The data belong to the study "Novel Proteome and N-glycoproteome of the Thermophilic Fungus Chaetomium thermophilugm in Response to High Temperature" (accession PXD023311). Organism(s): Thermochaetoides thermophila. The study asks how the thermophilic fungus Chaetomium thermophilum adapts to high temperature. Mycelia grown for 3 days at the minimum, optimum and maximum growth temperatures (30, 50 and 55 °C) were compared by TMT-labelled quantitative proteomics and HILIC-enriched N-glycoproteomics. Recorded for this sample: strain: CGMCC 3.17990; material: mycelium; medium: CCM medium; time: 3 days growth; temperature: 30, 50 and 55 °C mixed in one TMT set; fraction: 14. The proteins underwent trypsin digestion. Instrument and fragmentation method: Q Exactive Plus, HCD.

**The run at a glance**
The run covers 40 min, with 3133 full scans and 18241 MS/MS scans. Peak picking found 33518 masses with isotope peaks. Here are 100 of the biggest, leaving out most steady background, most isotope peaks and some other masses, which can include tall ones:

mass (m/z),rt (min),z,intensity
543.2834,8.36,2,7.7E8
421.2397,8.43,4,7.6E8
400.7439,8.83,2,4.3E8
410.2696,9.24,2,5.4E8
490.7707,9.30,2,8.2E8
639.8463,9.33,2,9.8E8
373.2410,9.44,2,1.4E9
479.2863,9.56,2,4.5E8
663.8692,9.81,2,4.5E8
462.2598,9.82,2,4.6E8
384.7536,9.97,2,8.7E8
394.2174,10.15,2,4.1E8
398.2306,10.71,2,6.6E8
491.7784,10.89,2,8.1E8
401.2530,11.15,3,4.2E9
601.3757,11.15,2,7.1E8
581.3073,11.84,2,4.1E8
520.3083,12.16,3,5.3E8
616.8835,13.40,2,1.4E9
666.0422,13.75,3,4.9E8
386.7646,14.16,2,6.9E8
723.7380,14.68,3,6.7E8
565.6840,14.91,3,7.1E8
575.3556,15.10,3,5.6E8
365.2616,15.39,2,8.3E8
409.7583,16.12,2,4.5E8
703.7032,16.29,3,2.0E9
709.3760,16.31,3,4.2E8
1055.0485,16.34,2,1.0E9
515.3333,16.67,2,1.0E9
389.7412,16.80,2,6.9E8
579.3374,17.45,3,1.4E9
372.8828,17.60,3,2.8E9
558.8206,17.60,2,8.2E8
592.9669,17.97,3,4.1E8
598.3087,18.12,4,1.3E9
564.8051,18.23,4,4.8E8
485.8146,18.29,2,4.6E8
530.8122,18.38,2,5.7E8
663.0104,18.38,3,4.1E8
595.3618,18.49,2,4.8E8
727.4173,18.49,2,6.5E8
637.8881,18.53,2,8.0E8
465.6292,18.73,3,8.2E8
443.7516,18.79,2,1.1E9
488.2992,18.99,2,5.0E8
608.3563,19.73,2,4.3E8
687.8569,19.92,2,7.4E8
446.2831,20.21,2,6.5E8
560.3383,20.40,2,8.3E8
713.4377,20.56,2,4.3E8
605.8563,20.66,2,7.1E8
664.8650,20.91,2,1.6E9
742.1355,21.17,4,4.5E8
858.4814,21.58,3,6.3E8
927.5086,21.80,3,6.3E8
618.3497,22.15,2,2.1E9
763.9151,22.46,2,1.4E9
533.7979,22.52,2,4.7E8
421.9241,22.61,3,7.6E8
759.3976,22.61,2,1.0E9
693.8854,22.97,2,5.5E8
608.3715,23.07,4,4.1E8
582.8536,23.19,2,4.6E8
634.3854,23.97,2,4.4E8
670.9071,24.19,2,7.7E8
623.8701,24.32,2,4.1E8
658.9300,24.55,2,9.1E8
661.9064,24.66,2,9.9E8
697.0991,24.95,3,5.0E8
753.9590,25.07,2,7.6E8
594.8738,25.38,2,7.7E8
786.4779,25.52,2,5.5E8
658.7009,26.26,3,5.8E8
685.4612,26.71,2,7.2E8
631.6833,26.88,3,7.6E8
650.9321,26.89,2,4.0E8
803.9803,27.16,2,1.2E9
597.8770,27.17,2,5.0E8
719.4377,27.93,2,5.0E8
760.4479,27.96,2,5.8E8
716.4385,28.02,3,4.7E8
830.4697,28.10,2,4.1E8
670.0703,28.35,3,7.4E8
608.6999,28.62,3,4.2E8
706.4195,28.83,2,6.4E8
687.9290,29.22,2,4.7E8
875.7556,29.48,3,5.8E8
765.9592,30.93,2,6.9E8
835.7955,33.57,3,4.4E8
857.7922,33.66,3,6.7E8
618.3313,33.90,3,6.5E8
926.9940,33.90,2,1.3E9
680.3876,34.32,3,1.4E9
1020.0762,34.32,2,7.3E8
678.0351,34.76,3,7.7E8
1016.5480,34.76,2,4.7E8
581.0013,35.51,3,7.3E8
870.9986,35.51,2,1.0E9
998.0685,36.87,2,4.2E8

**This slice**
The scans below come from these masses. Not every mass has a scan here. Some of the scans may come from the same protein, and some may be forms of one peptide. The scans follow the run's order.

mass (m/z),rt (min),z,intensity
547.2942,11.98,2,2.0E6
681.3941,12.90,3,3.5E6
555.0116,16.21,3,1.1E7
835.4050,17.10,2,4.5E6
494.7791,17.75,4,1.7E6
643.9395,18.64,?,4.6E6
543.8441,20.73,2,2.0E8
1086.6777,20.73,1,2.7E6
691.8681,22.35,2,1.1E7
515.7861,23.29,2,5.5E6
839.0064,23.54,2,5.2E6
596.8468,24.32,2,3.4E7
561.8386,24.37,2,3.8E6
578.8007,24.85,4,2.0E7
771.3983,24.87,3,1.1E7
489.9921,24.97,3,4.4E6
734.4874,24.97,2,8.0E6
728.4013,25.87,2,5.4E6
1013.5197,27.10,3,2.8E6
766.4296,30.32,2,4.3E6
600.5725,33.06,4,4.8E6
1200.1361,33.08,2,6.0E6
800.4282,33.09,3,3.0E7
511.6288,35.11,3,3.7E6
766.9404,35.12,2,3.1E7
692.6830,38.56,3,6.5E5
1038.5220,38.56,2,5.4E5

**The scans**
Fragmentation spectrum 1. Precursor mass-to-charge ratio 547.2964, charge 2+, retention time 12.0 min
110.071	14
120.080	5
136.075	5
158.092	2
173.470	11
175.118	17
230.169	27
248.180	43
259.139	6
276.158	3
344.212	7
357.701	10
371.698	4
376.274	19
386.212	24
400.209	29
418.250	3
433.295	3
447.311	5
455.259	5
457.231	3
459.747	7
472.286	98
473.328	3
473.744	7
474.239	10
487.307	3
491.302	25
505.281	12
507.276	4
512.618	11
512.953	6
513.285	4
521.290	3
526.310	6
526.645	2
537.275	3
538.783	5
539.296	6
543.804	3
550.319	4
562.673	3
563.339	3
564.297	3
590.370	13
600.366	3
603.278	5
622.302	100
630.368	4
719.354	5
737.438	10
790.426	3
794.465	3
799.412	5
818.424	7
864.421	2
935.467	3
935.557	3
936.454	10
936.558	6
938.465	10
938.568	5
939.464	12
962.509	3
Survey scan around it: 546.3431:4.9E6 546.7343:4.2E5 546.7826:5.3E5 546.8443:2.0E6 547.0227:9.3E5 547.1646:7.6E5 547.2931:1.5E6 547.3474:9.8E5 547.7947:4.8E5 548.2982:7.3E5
Candidate: (tmt)-NYDPVTR
Match confidence: 0.99
Protein: Uncharacterized protein (CTHT_0052020, G0SDJ6, Chaetomium thermophilum)
Identified fragments: 622.302 b3; 472.286 y4; 230.169 cleaved tag; 175.118 y1; 344.212 b1; 818.424 b5; 259.139 y2-NH3; 719.354 b4; 538.783 parent-NH3^2; 136.075 immonium Y; 455.259 y4-NH3; 507.276 b2; 790.426 a5; 158.092 y1-NH3

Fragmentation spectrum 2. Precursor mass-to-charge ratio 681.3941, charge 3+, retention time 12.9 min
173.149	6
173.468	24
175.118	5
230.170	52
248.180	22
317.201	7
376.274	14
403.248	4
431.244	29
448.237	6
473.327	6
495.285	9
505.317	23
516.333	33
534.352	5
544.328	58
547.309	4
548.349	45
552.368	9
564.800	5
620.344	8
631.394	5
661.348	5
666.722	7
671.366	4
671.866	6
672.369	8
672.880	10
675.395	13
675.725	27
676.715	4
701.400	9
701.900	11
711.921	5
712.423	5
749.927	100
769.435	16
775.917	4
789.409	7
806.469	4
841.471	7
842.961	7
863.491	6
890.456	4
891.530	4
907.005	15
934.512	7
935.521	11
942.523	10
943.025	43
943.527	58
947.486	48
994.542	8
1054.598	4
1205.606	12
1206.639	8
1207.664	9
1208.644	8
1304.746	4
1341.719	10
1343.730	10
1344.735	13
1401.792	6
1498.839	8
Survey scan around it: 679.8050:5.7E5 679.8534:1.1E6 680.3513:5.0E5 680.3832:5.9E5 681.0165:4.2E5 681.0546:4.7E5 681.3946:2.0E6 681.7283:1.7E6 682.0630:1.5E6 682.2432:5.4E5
Candidate: (tmt)-SNIPPK(tmt)PTEDEK(tmt)
Match confidence: 0.99
Protein: Golgi SNAP receptor complex member 1 (CTHT_0009630, G0S0D5, Chaetomium thermophilum)
Identified fragments: 749.927 y9^2; 544.328 b3; 230.170 cleaved tag; 947.486 y6; 548.349 b6^2; 516.333 a3; 431.244 b2; 675.725 parent-NH3^3; 505.317 y2; 769.435 b10^2; 376.274 y1; 675.395 parent-H2O^3; 701.900 y8^2 M+1; 701.400 y8^2; 552.368 int(PPK(tmt)); 620.344 y3; 1498.839 y9; 317.201 b1; 863.491 y11^2; 1401.792 y8; 712.423 b9^2 M+1; 711.921 b9^2; 806.469 y10^2; 1304.746 y7; 403.248 a2

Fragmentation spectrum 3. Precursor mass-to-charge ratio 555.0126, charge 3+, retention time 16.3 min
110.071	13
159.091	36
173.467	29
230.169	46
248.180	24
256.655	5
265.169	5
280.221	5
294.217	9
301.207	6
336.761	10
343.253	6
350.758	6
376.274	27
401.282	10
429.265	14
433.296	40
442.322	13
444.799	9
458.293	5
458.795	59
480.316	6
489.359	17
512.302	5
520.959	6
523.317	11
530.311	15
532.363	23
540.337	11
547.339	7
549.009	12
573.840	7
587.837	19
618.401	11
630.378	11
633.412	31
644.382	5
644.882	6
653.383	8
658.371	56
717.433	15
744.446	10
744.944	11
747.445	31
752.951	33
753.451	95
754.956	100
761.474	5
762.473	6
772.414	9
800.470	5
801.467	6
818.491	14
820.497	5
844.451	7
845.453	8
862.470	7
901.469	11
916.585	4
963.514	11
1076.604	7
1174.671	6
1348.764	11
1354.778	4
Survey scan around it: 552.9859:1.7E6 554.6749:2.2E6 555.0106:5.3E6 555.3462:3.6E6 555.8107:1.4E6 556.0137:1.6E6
Candidate: (tmt)-K(tmt)LTDEELK(tmt)
Match confidence: 0.99
Protein: Uncharacterized protein (CTHT_0039320, G0S3Y5, Chaetomium thermophilum)
Identified fragments: 458.795 b4^2; 230.169 cleaved tag; 747.445 y4; 376.274 y1; 587.837 b6^2; 489.359 y2; 549.009 parent-H2O^3; 523.317 b5^2; 618.401 y3; 963.514 y6; 401.282 b3^2; 294.217 b1^2; 844.451 y5-H2O; 862.470 y5; 1076.604 y7; 1174.671 b6; 350.758 b2^2; 644.882 b7^2 M+1; 644.382 b7^2; 916.585 b4

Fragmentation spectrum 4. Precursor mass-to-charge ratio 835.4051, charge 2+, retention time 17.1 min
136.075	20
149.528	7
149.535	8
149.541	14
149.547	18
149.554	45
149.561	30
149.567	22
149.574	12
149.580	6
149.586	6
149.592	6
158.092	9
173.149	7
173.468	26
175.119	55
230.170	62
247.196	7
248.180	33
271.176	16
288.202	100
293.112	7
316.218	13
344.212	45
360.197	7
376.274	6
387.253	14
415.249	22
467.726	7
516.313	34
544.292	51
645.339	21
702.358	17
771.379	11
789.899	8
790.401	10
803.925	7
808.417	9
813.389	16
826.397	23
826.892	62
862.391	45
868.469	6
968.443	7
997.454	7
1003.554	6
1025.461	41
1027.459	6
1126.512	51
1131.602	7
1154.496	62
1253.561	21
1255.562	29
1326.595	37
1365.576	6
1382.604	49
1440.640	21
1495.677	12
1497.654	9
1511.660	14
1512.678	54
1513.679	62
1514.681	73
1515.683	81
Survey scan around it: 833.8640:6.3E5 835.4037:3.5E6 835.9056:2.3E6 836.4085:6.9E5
Candidate: (tmt)-NAETGC(cam)YEVEIR
Match confidence: 0.99
Protein: 60S ribosomal protein l9-like protein (CTHT_0009740, G0S0E5, Chaetomium thermophilum)
Identified fragments: 288.202 y2; 826.892 parent-NH3^2; 230.170 cleaved tag; 1154.496 b8; 175.119 y1; 544.292 b3; 1126.512 y9; 1382.604 b10; 862.391 b6; 344.212 b1; 1025.461 b7; 1326.595 y11; 516.313 y4; 1255.562 y10; 826.397 parent-H2O^2; 415.249 b2; 1253.561 b9; 645.339 b4; 136.075 immonium Y; 702.358 b5; 271.176 y2-NH3; 387.253 a2; 316.218 a1; 1495.677 b11; 790.401 y6-H2O; 808.417 y6; 158.092 y1-NH3; 997.454 a7; 968.443 y7; 293.112 int(YE); 1365.576 b10-NH3

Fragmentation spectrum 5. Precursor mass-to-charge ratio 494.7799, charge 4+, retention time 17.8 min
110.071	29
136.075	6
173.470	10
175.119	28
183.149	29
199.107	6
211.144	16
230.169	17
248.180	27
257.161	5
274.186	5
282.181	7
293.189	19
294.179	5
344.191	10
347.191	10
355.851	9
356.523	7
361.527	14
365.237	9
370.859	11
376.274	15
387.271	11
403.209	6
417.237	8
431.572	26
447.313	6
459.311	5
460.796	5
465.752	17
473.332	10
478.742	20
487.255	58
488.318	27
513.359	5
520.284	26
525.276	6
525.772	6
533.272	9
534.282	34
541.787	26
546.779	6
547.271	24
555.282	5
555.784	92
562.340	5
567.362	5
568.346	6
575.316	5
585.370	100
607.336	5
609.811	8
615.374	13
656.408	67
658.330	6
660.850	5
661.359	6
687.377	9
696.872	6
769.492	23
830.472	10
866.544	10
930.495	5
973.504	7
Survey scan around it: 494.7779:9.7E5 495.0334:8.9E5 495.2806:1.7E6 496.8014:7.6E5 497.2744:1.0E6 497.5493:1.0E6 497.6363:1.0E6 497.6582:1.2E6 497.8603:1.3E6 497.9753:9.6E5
Candidate: not identified

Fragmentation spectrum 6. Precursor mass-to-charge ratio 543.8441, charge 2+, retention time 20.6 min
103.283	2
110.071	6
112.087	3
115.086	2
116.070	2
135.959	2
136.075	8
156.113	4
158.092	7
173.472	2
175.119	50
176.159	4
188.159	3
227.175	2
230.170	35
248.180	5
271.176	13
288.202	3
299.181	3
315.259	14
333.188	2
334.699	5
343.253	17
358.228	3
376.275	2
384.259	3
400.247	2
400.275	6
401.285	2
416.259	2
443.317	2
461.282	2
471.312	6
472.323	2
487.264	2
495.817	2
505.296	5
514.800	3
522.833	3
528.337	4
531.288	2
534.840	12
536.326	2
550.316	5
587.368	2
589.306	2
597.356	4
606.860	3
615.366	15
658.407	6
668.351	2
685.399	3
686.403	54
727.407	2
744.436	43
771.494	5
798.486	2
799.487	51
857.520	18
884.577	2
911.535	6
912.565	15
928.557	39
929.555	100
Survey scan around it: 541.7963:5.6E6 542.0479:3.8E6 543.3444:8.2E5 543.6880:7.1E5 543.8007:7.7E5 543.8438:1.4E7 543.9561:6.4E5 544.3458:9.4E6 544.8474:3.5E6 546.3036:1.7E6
Candidate: (tmt)-LGAGSALLR
Match confidence: 0.99
Protein: N-acetyltransferase-like protein (CTHT_0055410, G0SC02, Chaetomium thermophilum)
Identified fragments: 686.403 b6; 799.487 b7; 175.119 y1; 744.436 y8; 230.170 cleaved tag; 343.253 b1; 912.565 b8; 615.366 b5; 315.259 a1; 271.176 y2-NH3; 534.840 parent-H2O^2; 158.092 y1-NH3; 658.407 a6; 400.275 b2; 471.312 b3; 771.494 a7; 597.356 b5-H2O; 528.337 b4; 384.259 y3-NH3; 288.202 y2; 112.087 immonium R-NH3; 443.317 a3; 884.577 a8; 587.368 a5; 472.323 y4; 401.285 y3; 227.175 int(LL); 727.407 y8-NH3

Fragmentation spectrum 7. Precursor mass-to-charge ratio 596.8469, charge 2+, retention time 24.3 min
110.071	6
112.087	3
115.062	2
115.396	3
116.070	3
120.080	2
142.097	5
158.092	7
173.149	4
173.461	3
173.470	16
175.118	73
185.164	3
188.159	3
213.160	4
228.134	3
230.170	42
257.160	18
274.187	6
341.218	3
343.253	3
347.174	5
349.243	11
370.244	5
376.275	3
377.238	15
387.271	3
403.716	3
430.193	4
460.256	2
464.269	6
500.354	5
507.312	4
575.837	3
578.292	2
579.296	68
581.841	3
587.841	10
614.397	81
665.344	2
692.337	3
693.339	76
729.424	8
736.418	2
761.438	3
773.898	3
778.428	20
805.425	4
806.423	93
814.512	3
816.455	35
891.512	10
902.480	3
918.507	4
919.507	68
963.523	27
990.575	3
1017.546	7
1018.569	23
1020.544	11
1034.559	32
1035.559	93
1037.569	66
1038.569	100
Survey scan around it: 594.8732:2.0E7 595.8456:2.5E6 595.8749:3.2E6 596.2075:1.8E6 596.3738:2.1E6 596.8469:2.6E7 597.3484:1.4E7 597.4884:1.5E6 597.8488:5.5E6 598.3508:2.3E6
Candidate: (tmt)-FSDNLLVR
Match confidence: 0.99
Protein: Translocon Sec61/SecY plug domain-containing protein (CTHT_0069570, G0SHC8, Chaetomium thermophilum)
Identified fragments: 806.423 b5; 614.397 y5; 693.339 b4; 175.118 y1; 579.296 b3; 919.507 b6; 230.170 cleaved tag; 816.455 y7; 1018.569 b7; 778.428 a5; 257.160 y2-NH3; 377.238 b1; 349.243 a1; 587.841 parent-H2O^2; 891.512 a6; 729.424 y6; 158.092 y1-NH3; 274.187 y2; 464.269 b2; 500.354 y4; 370.244 y3-NH3; 213.160 int(LV); 430.193 int(SDNL); 387.271 y3; 990.575 a7; 112.087 immonium R-NH3; 341.218 int(NLL); 185.164 int(LV-CO); 902.480 b6-NH3; 228.134 int(NL); 120.080 immonium F; 665.344 a4

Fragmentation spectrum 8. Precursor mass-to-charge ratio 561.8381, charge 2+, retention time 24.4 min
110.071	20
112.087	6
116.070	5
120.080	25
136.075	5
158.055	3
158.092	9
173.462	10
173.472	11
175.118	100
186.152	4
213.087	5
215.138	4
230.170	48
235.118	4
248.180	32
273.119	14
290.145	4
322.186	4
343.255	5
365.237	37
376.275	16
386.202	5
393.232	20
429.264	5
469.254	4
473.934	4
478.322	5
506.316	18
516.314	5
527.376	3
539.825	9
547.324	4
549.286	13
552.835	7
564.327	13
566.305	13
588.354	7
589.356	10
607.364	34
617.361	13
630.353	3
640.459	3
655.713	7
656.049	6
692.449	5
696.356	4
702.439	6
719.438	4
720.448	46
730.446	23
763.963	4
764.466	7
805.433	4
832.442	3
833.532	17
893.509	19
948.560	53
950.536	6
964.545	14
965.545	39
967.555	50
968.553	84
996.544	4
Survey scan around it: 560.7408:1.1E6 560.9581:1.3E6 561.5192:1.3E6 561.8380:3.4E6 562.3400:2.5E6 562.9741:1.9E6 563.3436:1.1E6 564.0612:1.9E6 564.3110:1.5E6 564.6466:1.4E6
Candidate: (tmt)-YITLIDR
Match confidence: 0.99
Protein: Serine palmitoyltransferase 2-like protein (CTHT_0026500, G0S6K1, Chaetomium thermophilum)
Identified fragments: 175.118 y1; 948.560 b6; 230.170 cleaved tag; 720.448 b4; 365.237 a1; 607.364 b3; 730.446 y6; 393.232 b1; 506.316 b2; 833.532 b5; 273.119 y2-NH3; 617.361 y5; 589.356 b3-H2O; 158.092 y1-NH3; 552.835 parent-H2O^2; 702.439 b4-H2O; 112.087 immonium R-NH3; 386.202 y3-NH3; 478.322 a2; 692.449 a4; 516.314 y4; 136.075 immonium Y; 290.145 y2; 215.138 int(IT)

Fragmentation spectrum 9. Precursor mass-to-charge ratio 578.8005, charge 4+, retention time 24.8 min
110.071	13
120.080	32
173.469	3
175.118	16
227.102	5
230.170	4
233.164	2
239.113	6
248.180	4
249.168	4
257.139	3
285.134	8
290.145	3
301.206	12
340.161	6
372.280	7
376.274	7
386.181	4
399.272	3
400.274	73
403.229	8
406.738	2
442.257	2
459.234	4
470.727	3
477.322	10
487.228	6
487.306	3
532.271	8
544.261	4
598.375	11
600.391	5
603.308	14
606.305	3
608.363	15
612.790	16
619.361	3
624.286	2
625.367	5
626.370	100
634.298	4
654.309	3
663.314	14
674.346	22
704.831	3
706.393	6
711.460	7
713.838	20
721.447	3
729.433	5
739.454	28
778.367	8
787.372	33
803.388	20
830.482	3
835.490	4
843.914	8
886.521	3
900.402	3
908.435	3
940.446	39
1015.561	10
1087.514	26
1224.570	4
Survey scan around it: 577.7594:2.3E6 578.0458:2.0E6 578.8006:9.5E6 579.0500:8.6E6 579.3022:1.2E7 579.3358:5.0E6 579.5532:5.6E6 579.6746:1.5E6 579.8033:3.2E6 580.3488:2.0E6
Candidate: (tmt)-AVPEIFTTHFHEAAELDR
Match confidence: 0.99
Protein: HTH La-type RNA-binding domain-containing protein (CTHT_0009940, G0S0G5, Chaetomium thermophilum)
Identified fragments: 626.370 b4; 400.274 b2; 940.446 y8; 787.372 y13^2; 120.080 immonium F; 739.454 b5; 1087.514 y9; 674.346 y6; 803.388 y7; 713.838 y12^2; 612.790 y10^2; 175.118 y1; 608.363 b4-H2O; 603.308 y5; 663.314 y11^2; 110.071 immonium H; 301.206 b1; 598.375 a4; 778.367 y13-H2O^2; 843.914 y14^2; 285.134 int(HF); 532.271 y4; 403.229 y3; 372.280 a2; 711.460 a5; 340.161 int(TTH); 487.228 int(FTTH); 239.113 int(TH); 227.102 int(PE); 544.261 y9^2; 1224.570 y10; 230.170 cleaved tag; 386.181 int(THF); 704.831 y12-H2O^2; 257.139 int(HF-CO); 470.727 y8^2; 721.447 b5-H2O; 654.309 y11-H2O^2; 290.145 y2; 886.521 b6; 908.435 y15^2

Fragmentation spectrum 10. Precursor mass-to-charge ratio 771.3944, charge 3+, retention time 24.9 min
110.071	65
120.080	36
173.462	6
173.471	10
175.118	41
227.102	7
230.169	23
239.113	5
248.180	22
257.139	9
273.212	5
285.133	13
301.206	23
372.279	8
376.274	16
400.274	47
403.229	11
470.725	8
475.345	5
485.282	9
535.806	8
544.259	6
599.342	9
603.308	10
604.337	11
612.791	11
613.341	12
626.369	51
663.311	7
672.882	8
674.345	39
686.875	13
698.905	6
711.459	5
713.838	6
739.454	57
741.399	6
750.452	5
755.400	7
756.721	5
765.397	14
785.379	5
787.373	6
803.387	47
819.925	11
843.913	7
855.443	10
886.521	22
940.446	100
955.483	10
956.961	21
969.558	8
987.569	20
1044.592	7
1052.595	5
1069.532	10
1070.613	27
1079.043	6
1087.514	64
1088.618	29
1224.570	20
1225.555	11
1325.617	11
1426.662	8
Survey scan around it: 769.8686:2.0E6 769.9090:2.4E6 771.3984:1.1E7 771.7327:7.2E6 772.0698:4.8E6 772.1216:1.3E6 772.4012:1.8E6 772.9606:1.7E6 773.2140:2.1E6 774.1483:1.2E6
The same neutral mass as scan 9, in a different charge state and at about the same time. Shared peaks include that scan's y9, y9^2, y10, y10^2, y11^2, y12^2, y13^2 and y14^2.
Candidate: (tmt)-AVPEIFTTHFHEAAELDR
Match confidence: 0.90
Protein: HTH La-type RNA-binding domain-containing protein (CTHT_0009940, G0S0G5, Chaetomium thermophilum)
Identified fragments: 940.446 y8; 110.071 immonium H; 1087.514 y9; 739.454 b5; 626.369 b4; 803.387 y7; 400.274 b2; 175.118 y1; 674.345 y6; 120.080 immonium F; 1088.618 b8; 1070.613 b8-H2O; 301.206 b1; 230.169 cleaved tag; 886.521 b6; 956.961 y16^2; 1224.570 y10; 987.569 b7; 765.397 parent-H2O^3; 686.875 b10^2; 285.133 int(HF); 613.341 b9^2; 403.229 y3; 612.791 y10^2; 1325.617 y11; 604.337 b9-H2O^2; 819.925 b12^2; 855.443 b13^2; 955.483 b15^2; 1069.532 b17^2; 603.308 y5; 257.139 int(HF-CO); 470.725 y8^2; 372.279 a2; 1426.662 y12; 969.558 b7-H2O; 843.913 y14^2; 755.400 b11^2; 663.311 y11^2; 227.102 int(PE); 544.259 y9^2; 713.838 y12^2; 787.373 y13^2; 273.212 a1; 239.113 int(TH); 785.379 y7-H2O; 711.459 a5

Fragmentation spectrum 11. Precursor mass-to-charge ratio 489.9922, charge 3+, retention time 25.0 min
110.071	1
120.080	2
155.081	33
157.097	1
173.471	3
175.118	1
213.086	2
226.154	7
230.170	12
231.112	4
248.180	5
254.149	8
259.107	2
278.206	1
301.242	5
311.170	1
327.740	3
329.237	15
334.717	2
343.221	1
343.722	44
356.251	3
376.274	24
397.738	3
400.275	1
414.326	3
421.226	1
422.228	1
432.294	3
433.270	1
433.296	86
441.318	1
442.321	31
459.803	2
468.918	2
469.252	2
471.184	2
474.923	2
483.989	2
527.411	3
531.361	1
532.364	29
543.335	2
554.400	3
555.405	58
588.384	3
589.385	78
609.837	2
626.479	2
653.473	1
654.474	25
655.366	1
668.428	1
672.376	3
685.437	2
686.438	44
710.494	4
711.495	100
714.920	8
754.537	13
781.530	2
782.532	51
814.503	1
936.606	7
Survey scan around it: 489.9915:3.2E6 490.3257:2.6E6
Candidate: (tmt)-VILVGAPGVGK(tmt)
Match confidence: 0.99
Protein: GTP:AMP phosphotransferase, mitochondrial (ADK2, G0SHV0, Chaetomium thermophilum)
Identified fragments: 711.495 b5; 433.296 y2; 589.385 y4; 555.405 b3; 782.532 b6; 686.438 y5; 343.722 y5^2; 155.081 int(PG); 442.321 b2; 532.364 y3; 654.474 b4; 376.274 y1; 329.237 b1; 754.537 a6; 230.170 cleaved tag; 254.149 int(PGV); 936.606 b8; 301.242 a1; 527.411 a3; 414.326 a2; 483.989 parent-H2O^3; 626.479 a4; 814.503 y7; 157.097 int(VG); 311.170 int(PGVG)

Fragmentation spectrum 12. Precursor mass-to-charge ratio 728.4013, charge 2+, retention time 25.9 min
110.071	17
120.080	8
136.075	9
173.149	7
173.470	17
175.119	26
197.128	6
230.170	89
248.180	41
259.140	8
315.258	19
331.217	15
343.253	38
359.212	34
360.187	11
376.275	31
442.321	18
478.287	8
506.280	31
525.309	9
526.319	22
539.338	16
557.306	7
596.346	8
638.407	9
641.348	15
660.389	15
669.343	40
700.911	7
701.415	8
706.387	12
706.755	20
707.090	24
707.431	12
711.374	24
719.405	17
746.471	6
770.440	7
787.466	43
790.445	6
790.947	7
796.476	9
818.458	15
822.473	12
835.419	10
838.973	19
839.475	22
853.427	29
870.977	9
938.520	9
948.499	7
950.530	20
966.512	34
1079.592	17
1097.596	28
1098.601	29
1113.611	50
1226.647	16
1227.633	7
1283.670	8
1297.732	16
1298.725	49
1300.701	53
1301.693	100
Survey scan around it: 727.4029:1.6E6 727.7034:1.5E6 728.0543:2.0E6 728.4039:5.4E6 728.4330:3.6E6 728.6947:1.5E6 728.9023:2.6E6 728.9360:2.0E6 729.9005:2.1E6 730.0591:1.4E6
Candidate: (tmt)-EFYPSIITTR
Match confidence: 0.99
Protein: biotin synthase (CTHT_0019570, G0S341, Chaetomium thermophilum)
Identified fragments: 230.170 cleaved tag; 787.466 y7; 669.343 b3; 359.212 b1; 966.512 b6; 506.280 b2; 1098.601 y9 M+1; 853.427 b5; 1097.596 y9; 175.119 y1; 950.530 y8; 1079.592 b7; 719.405 parent-H2O^2; 331.217 a1; 641.348 a3; 360.187 y3-NH3; 835.419 b5-H2O; 938.520 a6; 136.075 immonium Y; 120.080 immonium F; 259.140 y2-NH3; 478.287 a2; 948.499 b6-H2O; 770.440 y7-NH3

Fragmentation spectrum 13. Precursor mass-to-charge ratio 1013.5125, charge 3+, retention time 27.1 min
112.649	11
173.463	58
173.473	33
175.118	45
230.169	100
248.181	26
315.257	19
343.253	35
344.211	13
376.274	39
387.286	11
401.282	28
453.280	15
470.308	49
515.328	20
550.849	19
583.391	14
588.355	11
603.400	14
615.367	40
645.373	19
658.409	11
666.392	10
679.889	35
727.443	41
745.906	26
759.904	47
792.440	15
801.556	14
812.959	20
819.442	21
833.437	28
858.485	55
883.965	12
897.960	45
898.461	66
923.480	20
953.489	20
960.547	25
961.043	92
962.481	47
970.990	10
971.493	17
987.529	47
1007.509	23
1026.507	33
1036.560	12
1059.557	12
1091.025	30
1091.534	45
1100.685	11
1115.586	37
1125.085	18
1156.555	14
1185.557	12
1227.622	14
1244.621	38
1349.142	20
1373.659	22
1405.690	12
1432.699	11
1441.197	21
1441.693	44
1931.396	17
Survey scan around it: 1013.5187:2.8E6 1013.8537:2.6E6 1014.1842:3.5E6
Candidate: (tmt)-ITK(tmt)PMAEEC(cam)FEEQEMGSLPVVR
Match confidence: 0.99
Protein: Uncharacterized protein (CTHT_0039320, G0S3Y5, Chaetomium thermophilum)
Identified fragments: 230.169 cleaved tag; 898.461 b11^2 M+1; 858.485 y8; 470.308 y4; 987.529 y9; 962.481 b12^2; 759.904 b9^2; 175.118 y1; 897.960 b11^2; 1091.534 b14^2 M+1; 727.443 y7; 615.367 b7^2; 1244.621 y11; 1115.586 y10; 343.253 b1; 679.889 b8^2; 1026.507 b13^2; 1091.025 b14^2; 401.282 b3^2; 833.437 b10^2; 1007.509 parent-H2O^3; 1373.659 y12; 515.328 b5^2; 315.257 a1; 550.849 b6^2; 453.280 y4-NH3; 583.391 y5; 1156.555 b15^2; 801.556 b3; 1100.685 b6

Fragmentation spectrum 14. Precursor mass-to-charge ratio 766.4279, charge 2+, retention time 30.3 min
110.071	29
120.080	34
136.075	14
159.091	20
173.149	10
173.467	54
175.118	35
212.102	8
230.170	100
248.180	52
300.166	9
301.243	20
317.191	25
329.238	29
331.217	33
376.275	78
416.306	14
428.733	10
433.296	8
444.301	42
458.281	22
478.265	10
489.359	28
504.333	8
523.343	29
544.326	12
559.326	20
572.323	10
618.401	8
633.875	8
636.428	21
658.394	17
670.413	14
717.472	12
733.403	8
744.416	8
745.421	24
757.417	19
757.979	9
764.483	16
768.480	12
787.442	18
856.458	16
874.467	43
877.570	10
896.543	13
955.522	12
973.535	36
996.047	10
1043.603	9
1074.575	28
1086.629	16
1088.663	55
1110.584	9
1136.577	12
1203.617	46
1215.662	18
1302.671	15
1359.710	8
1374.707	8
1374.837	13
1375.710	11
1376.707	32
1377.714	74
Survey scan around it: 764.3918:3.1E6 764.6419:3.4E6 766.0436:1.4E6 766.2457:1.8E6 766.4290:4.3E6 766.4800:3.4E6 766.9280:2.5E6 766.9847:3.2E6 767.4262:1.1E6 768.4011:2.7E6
Candidate: (tmt)-VETVESVLEAAR
Match confidence: 0.99
Protein: biotin synthase (CTHT_0019570, G0S341, Chaetomium thermophilum)
Identified fragments: 230.170 cleaved tag; 1203.617 y11; 874.467 b6; 973.535 b7; 175.118 y1; 329.238 b1; 1074.575 y10; 317.191 y3; 745.421 y7; 458.281 b2; 559.326 b3; 301.243 a1; 757.417 parent-H2O^2; 787.442 b5; 1215.662 b9; 658.394 b4; 856.458 b6-H2O; 1086.629 b8; 955.522 b7-H2O; 478.265 y9-H2O^2; 428.733 y8-H2O^2; 300.166 y3-NH3
Another precursor seems to contribute: (tmt)-TLPNIQFLK(tmt) (2+), giving 376.275 y1; 444.301 b2; 489.359 y2; 636.428 y3; 764.483 y4; 768.480 b5; 877.570 y5; 1043.603 b7; 1088.663 y7

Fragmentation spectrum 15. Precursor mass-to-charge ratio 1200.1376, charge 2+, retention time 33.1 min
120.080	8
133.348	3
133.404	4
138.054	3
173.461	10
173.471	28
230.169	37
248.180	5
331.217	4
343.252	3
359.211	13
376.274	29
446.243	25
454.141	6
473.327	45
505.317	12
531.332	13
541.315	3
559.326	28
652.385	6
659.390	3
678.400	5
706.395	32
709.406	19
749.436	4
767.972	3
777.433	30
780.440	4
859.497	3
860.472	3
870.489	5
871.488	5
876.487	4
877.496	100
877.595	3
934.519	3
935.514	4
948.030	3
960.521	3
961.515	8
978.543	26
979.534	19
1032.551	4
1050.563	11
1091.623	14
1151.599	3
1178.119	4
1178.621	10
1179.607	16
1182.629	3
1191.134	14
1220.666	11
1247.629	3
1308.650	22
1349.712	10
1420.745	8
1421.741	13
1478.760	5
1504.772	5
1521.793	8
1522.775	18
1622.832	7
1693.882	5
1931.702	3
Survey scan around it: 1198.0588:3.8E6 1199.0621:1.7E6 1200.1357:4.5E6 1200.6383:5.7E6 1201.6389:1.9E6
Candidate: (tmt)-ESIFATTAEELTPAGFEK(tmt)
Match confidence: 0.99
Protein: Twinfilin (CTHT_0021560, G0S3K3, Chaetomium thermophilum)
Identified fragments: 877.496 y6; 230.169 cleaved tag; 706.395 b4; 777.433 b5; 376.274 y1; 559.326 b3; 978.543 y7; 446.243 b2; 1308.650 b10; 979.534 b7; 709.406 y4; 1522.775 b12; 1179.607 b9; 1191.134 parent-H2O^2; 1091.623 y8; 531.332 a3; 1421.741 b11; 359.211 b1; 505.317 y2; 1220.666 y9; 1050.563 b8; 1349.712 y10; 120.080 immonium F; 1420.745 y11; 1521.793 y12; 961.515 b7-H2O; 1622.832 y13; 652.385 y3; 678.400 a4; 1504.772 b12-H2O; 1693.882 y14; 331.217 a1; 1032.551 b8-H2O; 780.440 y5; 749.436 a5; 860.472 b6-H2O; 541.315 b3-H2O

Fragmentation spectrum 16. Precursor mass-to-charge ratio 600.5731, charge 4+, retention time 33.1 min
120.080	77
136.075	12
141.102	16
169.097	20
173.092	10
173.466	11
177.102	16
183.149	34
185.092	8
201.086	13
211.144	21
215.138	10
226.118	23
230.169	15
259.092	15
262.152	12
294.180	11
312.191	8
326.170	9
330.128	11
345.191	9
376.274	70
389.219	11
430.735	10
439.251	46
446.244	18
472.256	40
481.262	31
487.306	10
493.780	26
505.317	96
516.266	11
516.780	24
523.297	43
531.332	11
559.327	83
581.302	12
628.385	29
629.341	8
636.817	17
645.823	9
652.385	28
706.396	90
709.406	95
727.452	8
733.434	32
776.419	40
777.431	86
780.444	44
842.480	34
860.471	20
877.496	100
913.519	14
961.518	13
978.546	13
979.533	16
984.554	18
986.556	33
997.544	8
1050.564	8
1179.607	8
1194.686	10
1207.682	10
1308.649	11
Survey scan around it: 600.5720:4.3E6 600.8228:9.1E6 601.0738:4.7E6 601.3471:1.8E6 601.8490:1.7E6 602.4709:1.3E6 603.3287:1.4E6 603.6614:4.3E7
The same neutral mass as scan 15, in a different charge state and at about the same time. The peaks in common include scan 15's b10, y1, y2, y3, y4, y5, y6 and y7.
Candidate: (tmt)-ESIFATTAEELTPAGFEK(tmt)
Match confidence: 0.99
Protein: Twinfilin (CTHT_0021560, G0S3K3, Chaetomium thermophilum)
Identified fragments: 877.496 y6; 505.317 y2; 709.406 y4; 706.396 b4; 777.431 b5; 559.327 b3; 120.080 immonium F; 376.274 y1; 439.251 y6^2; 780.444 y5; 481.262 y7-NH3^2; 652.385 y3; 226.118 int(PAG); 169.097 int(PA); 860.471 b6-H2O; 446.244 b2; 141.102 int(PA-CO); 979.533 b7; 230.169 cleaved tag; 259.092 int(EE); 961.518 b7-H2O; 201.086 int(AE); 978.546 y7; 531.332 a3; 294.180 int(LTP-H2O); 1308.649 b10; 330.128 int(AEE); 215.138 int(LT); 487.306 y2-H2O; 173.092 int(AT); 430.735 y6-NH3^2; 1179.607 b9; 1050.564 b8; 312.191 int(LTP)
Another precursor seems to contribute: (tmt)-LIGDVDAAPIPLTYPIPPGPR (4+), giving 523.297 y5; 628.385 b4; 727.452 b5; 733.434 y7; 842.480 b6; 913.519 b7; 984.554 b8; 997.544 y9; 1194.686 b10; 1207.682 y11

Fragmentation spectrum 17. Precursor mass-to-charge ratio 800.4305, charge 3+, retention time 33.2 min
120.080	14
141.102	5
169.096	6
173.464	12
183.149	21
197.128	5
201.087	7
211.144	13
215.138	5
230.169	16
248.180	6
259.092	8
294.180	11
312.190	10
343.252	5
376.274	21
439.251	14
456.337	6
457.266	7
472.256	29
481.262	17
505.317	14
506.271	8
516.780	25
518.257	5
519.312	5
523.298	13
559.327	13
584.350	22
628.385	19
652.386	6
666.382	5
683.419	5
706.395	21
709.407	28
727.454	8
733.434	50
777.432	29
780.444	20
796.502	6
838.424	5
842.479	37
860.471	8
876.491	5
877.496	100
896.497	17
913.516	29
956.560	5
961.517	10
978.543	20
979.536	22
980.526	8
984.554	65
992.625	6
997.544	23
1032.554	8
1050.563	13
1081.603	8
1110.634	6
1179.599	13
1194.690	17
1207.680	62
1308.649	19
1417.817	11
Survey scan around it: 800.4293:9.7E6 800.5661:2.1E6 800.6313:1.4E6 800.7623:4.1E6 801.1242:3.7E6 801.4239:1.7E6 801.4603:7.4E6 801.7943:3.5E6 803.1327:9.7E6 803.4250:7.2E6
The same neutral mass as scan 16, in a different charge state and at about the same time. The peaks in common include that scan's y1, y2, y3, y4, y5, y6, y6^2 and y7.
Candidate: (tmt)-ESIFATTAEELTPAGFEK(tmt)
Match confidence: 0.99
Protein: Twinfilin (CTHT_0021560, G0S3K3, Chaetomium thermophilum)
Identified fragments: 877.496 y6; 777.432 b5; 709.407 y4; 979.536 b7; 376.274 y1; 706.395 b4; 978.543 y7; 780.444 y5; 1308.649 b10; 481.262 y7-NH3^2; 230.169 cleaved tag; 120.080 immonium F; 439.251 y6^2; 505.317 y2; 1050.563 b8; 559.327 b3; 1179.599 b9; 294.180 int(LTP-H2O); 961.517 b7-H2O; 312.190 int(LTP); 860.471 b6-H2O; 1032.554 b8-H2O; 652.386 y3
Another precursor seems to contribute: (tmt)-LIGDVDAAPIPLTYPIPPGPR (3+), giving 456.337 b2; 523.298 y5; 628.385 b4; 727.454 b5; 733.434 y7; 842.479 b6; 896.497 y8; 913.516 b7; 984.554 b8; 997.544 y9; 1081.603 b9; 1110.634 y10; 1194.690 b10; 1207.680 y11; 1417.817 y13

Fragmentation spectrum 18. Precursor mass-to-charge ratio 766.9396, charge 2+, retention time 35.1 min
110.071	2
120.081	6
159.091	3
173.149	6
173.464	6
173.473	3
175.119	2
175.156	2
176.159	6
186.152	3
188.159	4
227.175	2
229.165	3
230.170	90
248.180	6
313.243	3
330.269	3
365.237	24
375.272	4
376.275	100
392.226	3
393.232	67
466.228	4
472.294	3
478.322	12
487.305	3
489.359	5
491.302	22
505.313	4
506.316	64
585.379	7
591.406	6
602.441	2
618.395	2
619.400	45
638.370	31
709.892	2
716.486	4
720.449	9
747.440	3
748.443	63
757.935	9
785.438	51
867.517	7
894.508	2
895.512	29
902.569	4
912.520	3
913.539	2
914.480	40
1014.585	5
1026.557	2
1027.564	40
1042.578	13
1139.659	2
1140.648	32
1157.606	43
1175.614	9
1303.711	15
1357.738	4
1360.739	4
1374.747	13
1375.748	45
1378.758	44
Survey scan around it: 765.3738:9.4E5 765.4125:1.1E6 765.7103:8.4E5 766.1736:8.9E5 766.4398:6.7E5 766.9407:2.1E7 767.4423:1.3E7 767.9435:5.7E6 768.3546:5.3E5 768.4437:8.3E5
Candidate: (tmt)-YLLEFFDK(tmt)
Match confidence: 0.99
Protein: HTH La-type RNA-binding domain-containing protein (CTHT_0009940, G0S0G5, Chaetomium thermophilum)
Identified fragments: 376.275 y1; 230.170 cleaved tag; 393.232 b1; 506.316 b2; 748.443 b4; 785.438 y4; 619.400 b3; 1157.606 b7; 914.480 y5; 1027.564 y6; 1140.648 y7; 638.370 y3; 895.512 b5; 365.237 a1; 491.302 y2; 1042.578 b6; 478.322 a2; 720.449 a4; 757.935 parent-H2O^2; 867.517 a5; 120.081 immonium F; 591.406 a3; 1014.585 a6; 227.175 int(LL)

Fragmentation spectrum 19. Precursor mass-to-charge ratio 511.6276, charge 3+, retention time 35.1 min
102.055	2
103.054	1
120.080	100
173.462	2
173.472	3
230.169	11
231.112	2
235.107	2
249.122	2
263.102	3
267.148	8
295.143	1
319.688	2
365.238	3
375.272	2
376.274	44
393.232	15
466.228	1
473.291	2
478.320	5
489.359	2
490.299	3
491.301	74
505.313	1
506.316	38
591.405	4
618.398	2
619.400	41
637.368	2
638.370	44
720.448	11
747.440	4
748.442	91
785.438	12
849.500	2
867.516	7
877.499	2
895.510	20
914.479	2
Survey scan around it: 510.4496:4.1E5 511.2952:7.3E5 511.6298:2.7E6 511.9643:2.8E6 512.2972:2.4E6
Same neutral mass as scan 18, in a different charge state and at about the same time. Shared peaks include scan 18's b3, b4, b5, y1, y2, y3, y4 and y5.
Candidate: (tmt)-YLLEFFDK(tmt)
Match confidence: 0.99
Protein: HTH La-type RNA-binding domain-containing protein (CTHT_0009940, G0S0G5, Chaetomium thermophilum)
Identified fragments: 120.080 immonium F; 748.442 b4; 491.301 y2; 638.370 y3; 376.274 y1; 619.400 b3; 506.316 b2; 895.510 b5; 393.232 b1; 785.438 y4; 230.169 cleaved tag; 720.448 a4; 267.148 int(FF-CO); 867.516 a5; 478.320 a2; 591.405 a3; 263.102 int(FD); 365.238 a1; 319.688 y3^2; 102.055 immonium E; 473.291 y2-H2O; 914.479 y5; 235.107 int(FD-CO); 877.499 b5-H2O; 295.143 int(FF)

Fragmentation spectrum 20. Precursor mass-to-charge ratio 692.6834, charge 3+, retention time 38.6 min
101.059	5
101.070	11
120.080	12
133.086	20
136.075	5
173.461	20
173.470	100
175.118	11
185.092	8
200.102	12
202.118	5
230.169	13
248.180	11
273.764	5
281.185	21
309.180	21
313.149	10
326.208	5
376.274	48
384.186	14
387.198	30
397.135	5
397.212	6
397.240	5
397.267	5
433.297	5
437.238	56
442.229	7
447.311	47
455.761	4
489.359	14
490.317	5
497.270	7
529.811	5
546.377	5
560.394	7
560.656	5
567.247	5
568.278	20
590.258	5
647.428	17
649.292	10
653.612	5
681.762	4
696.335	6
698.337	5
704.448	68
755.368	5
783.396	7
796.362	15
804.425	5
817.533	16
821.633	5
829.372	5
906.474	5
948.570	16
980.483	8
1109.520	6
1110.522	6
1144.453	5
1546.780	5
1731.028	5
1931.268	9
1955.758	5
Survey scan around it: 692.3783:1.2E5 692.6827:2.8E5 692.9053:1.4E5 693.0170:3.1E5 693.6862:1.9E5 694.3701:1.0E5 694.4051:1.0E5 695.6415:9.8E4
Candidate: (ac)-AAQAITQGAIEAIFFDPDR
Match confidence: 0.99
Protein: Replication protein A subunit (CTHT_0051760, G0SDH1, Chaetomium thermophilum)
Identified fragments: 387.198 y3; 796.362 y6; 384.186 b4; 120.080 immonium F; 175.118 y1; 101.070 immonium Q; 313.149 b3; 649.292 y5; 185.092 b2; 980.483 y8; 783.396 b8; 497.270 b5; 1110.522 y9 M+1; 1109.520 y9

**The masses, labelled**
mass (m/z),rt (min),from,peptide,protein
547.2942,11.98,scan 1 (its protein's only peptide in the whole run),(tmt)-NYDPVTR,Uncharacterized protein (G0SDJ6) (rests on one peptide)
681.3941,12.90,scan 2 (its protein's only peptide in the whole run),(tmt)-SNIPPK(tmt)PTEDEK(tmt),Golgi SNAP receptor complex member 1 (G0S0D5) (rests on one peptide)
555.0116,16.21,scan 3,(tmt)-K(tmt)LTDEELK(tmt),Uncharacterized protein (G0S3Y5)
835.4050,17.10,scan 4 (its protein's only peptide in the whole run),(tmt)-NAETGC(cam)YEVEIR,60S ribosomal protein l9-like protein (G0S0E5) (rests on one peptide)
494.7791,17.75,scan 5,no label,-
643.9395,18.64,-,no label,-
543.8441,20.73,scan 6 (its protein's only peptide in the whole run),(tmt)-LGAGSALLR,N-acetyltransferase-like protein (G0SC02) (rests on one peptide)
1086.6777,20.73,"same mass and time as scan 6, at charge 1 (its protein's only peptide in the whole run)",(tmt)-LGAGSALLR,N-acetyltransferase-like protein (G0SC02) (rests on one peptide)
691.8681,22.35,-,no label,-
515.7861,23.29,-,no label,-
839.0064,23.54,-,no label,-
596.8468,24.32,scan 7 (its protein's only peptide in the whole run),(tmt)-FSDNLLVR,Translocon Sec61/SecY plug domain-containing protein (G0SHC8) (rests on one peptide)
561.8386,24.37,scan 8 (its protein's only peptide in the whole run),(tmt)-YITLIDR,Serine palmitoyltransferase 2-like protein (G0S6K1) (rests on one peptide)
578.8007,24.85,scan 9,(tmt)-AVPEIFTTHFHEAAELDR,HTH La-type RNA-binding domain-containing protein (G0S0G5)
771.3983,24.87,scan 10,(tmt)-AVPEIFTTHFHEAAELDR,HTH La-type RNA-binding domain-containing protein (G0S0G5)
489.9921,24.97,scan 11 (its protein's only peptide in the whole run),(tmt)-VILVGAPGVGK(tmt),ADK2 (rests on one peptide)
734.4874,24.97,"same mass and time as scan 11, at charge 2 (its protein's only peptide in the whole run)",(tmt)-VILVGAPGVGK(tmt),ADK2 (rests on one peptide)
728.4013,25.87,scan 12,(tmt)-EFYPSIITTR,biotin synthase (G0S341)
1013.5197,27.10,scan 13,(tmt)-ITK(tmt)PMAEEC(cam)FEEQEMGSLPVVR,Uncharacterized protein (G0S3Y5)
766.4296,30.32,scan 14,(tmt)-VETVESVLEAAR,biotin synthase (G0S341)
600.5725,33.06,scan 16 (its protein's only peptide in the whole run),(tmt)-ESIFATTAEELTPAGFEK(tmt),Twinfilin (G0S3K3) (rests on one peptide)
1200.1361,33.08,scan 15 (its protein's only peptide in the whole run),(tmt)-ESIFATTAEELTPAGFEK(tmt),Twinfilin (G0S3K3) (rests on one peptide)
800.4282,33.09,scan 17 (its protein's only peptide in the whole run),(tmt)-ESIFATTAEELTPAGFEK(tmt),Twinfilin (G0S3K3) (rests on one peptide)
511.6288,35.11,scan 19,(tmt)-YLLEFFDK(tmt),HTH La-type RNA-binding domain-containing protein (G0S0G5)
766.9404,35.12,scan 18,(tmt)-YLLEFFDK(tmt),HTH La-type RNA-binding domain-containing protein (G0S0G5)
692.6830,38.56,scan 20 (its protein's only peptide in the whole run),(ac)-AAQAITQGAIEAIFFDPDR,Replication protein A subunit (G0SDH1) (rests on one peptide)
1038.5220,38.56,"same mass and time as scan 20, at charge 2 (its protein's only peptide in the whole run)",(ac)-AAQAITQGAIEAIFFDPDR,Replication protein A subunit (G0SDH1) (rests on one peptide)

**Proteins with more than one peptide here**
- Scans 3 and 13: 2 peptides of Uncharacterized protein (CTHT_0039320, G0S3Y5, Chaetomium thermophilum). These scans cover residues 232-239 and 1127-1148 of its 1262 residues.
- Scans 9, 10, 18 and 19: 2 peptides of HTH La-type RNA-binding domain-containing protein (CTHT_0009940, G0S0G5, Chaetomium thermophilum). These scans cover residues 997-1004 and 1020-1037 of its 1051 residues.
- Scans 12 and 14: 2 peptides of biotin synthase (CTHT_0019570, G0S341, Chaetomium thermophilum). These scans cover residues 102-113 and 188-197 of its 1062 residues.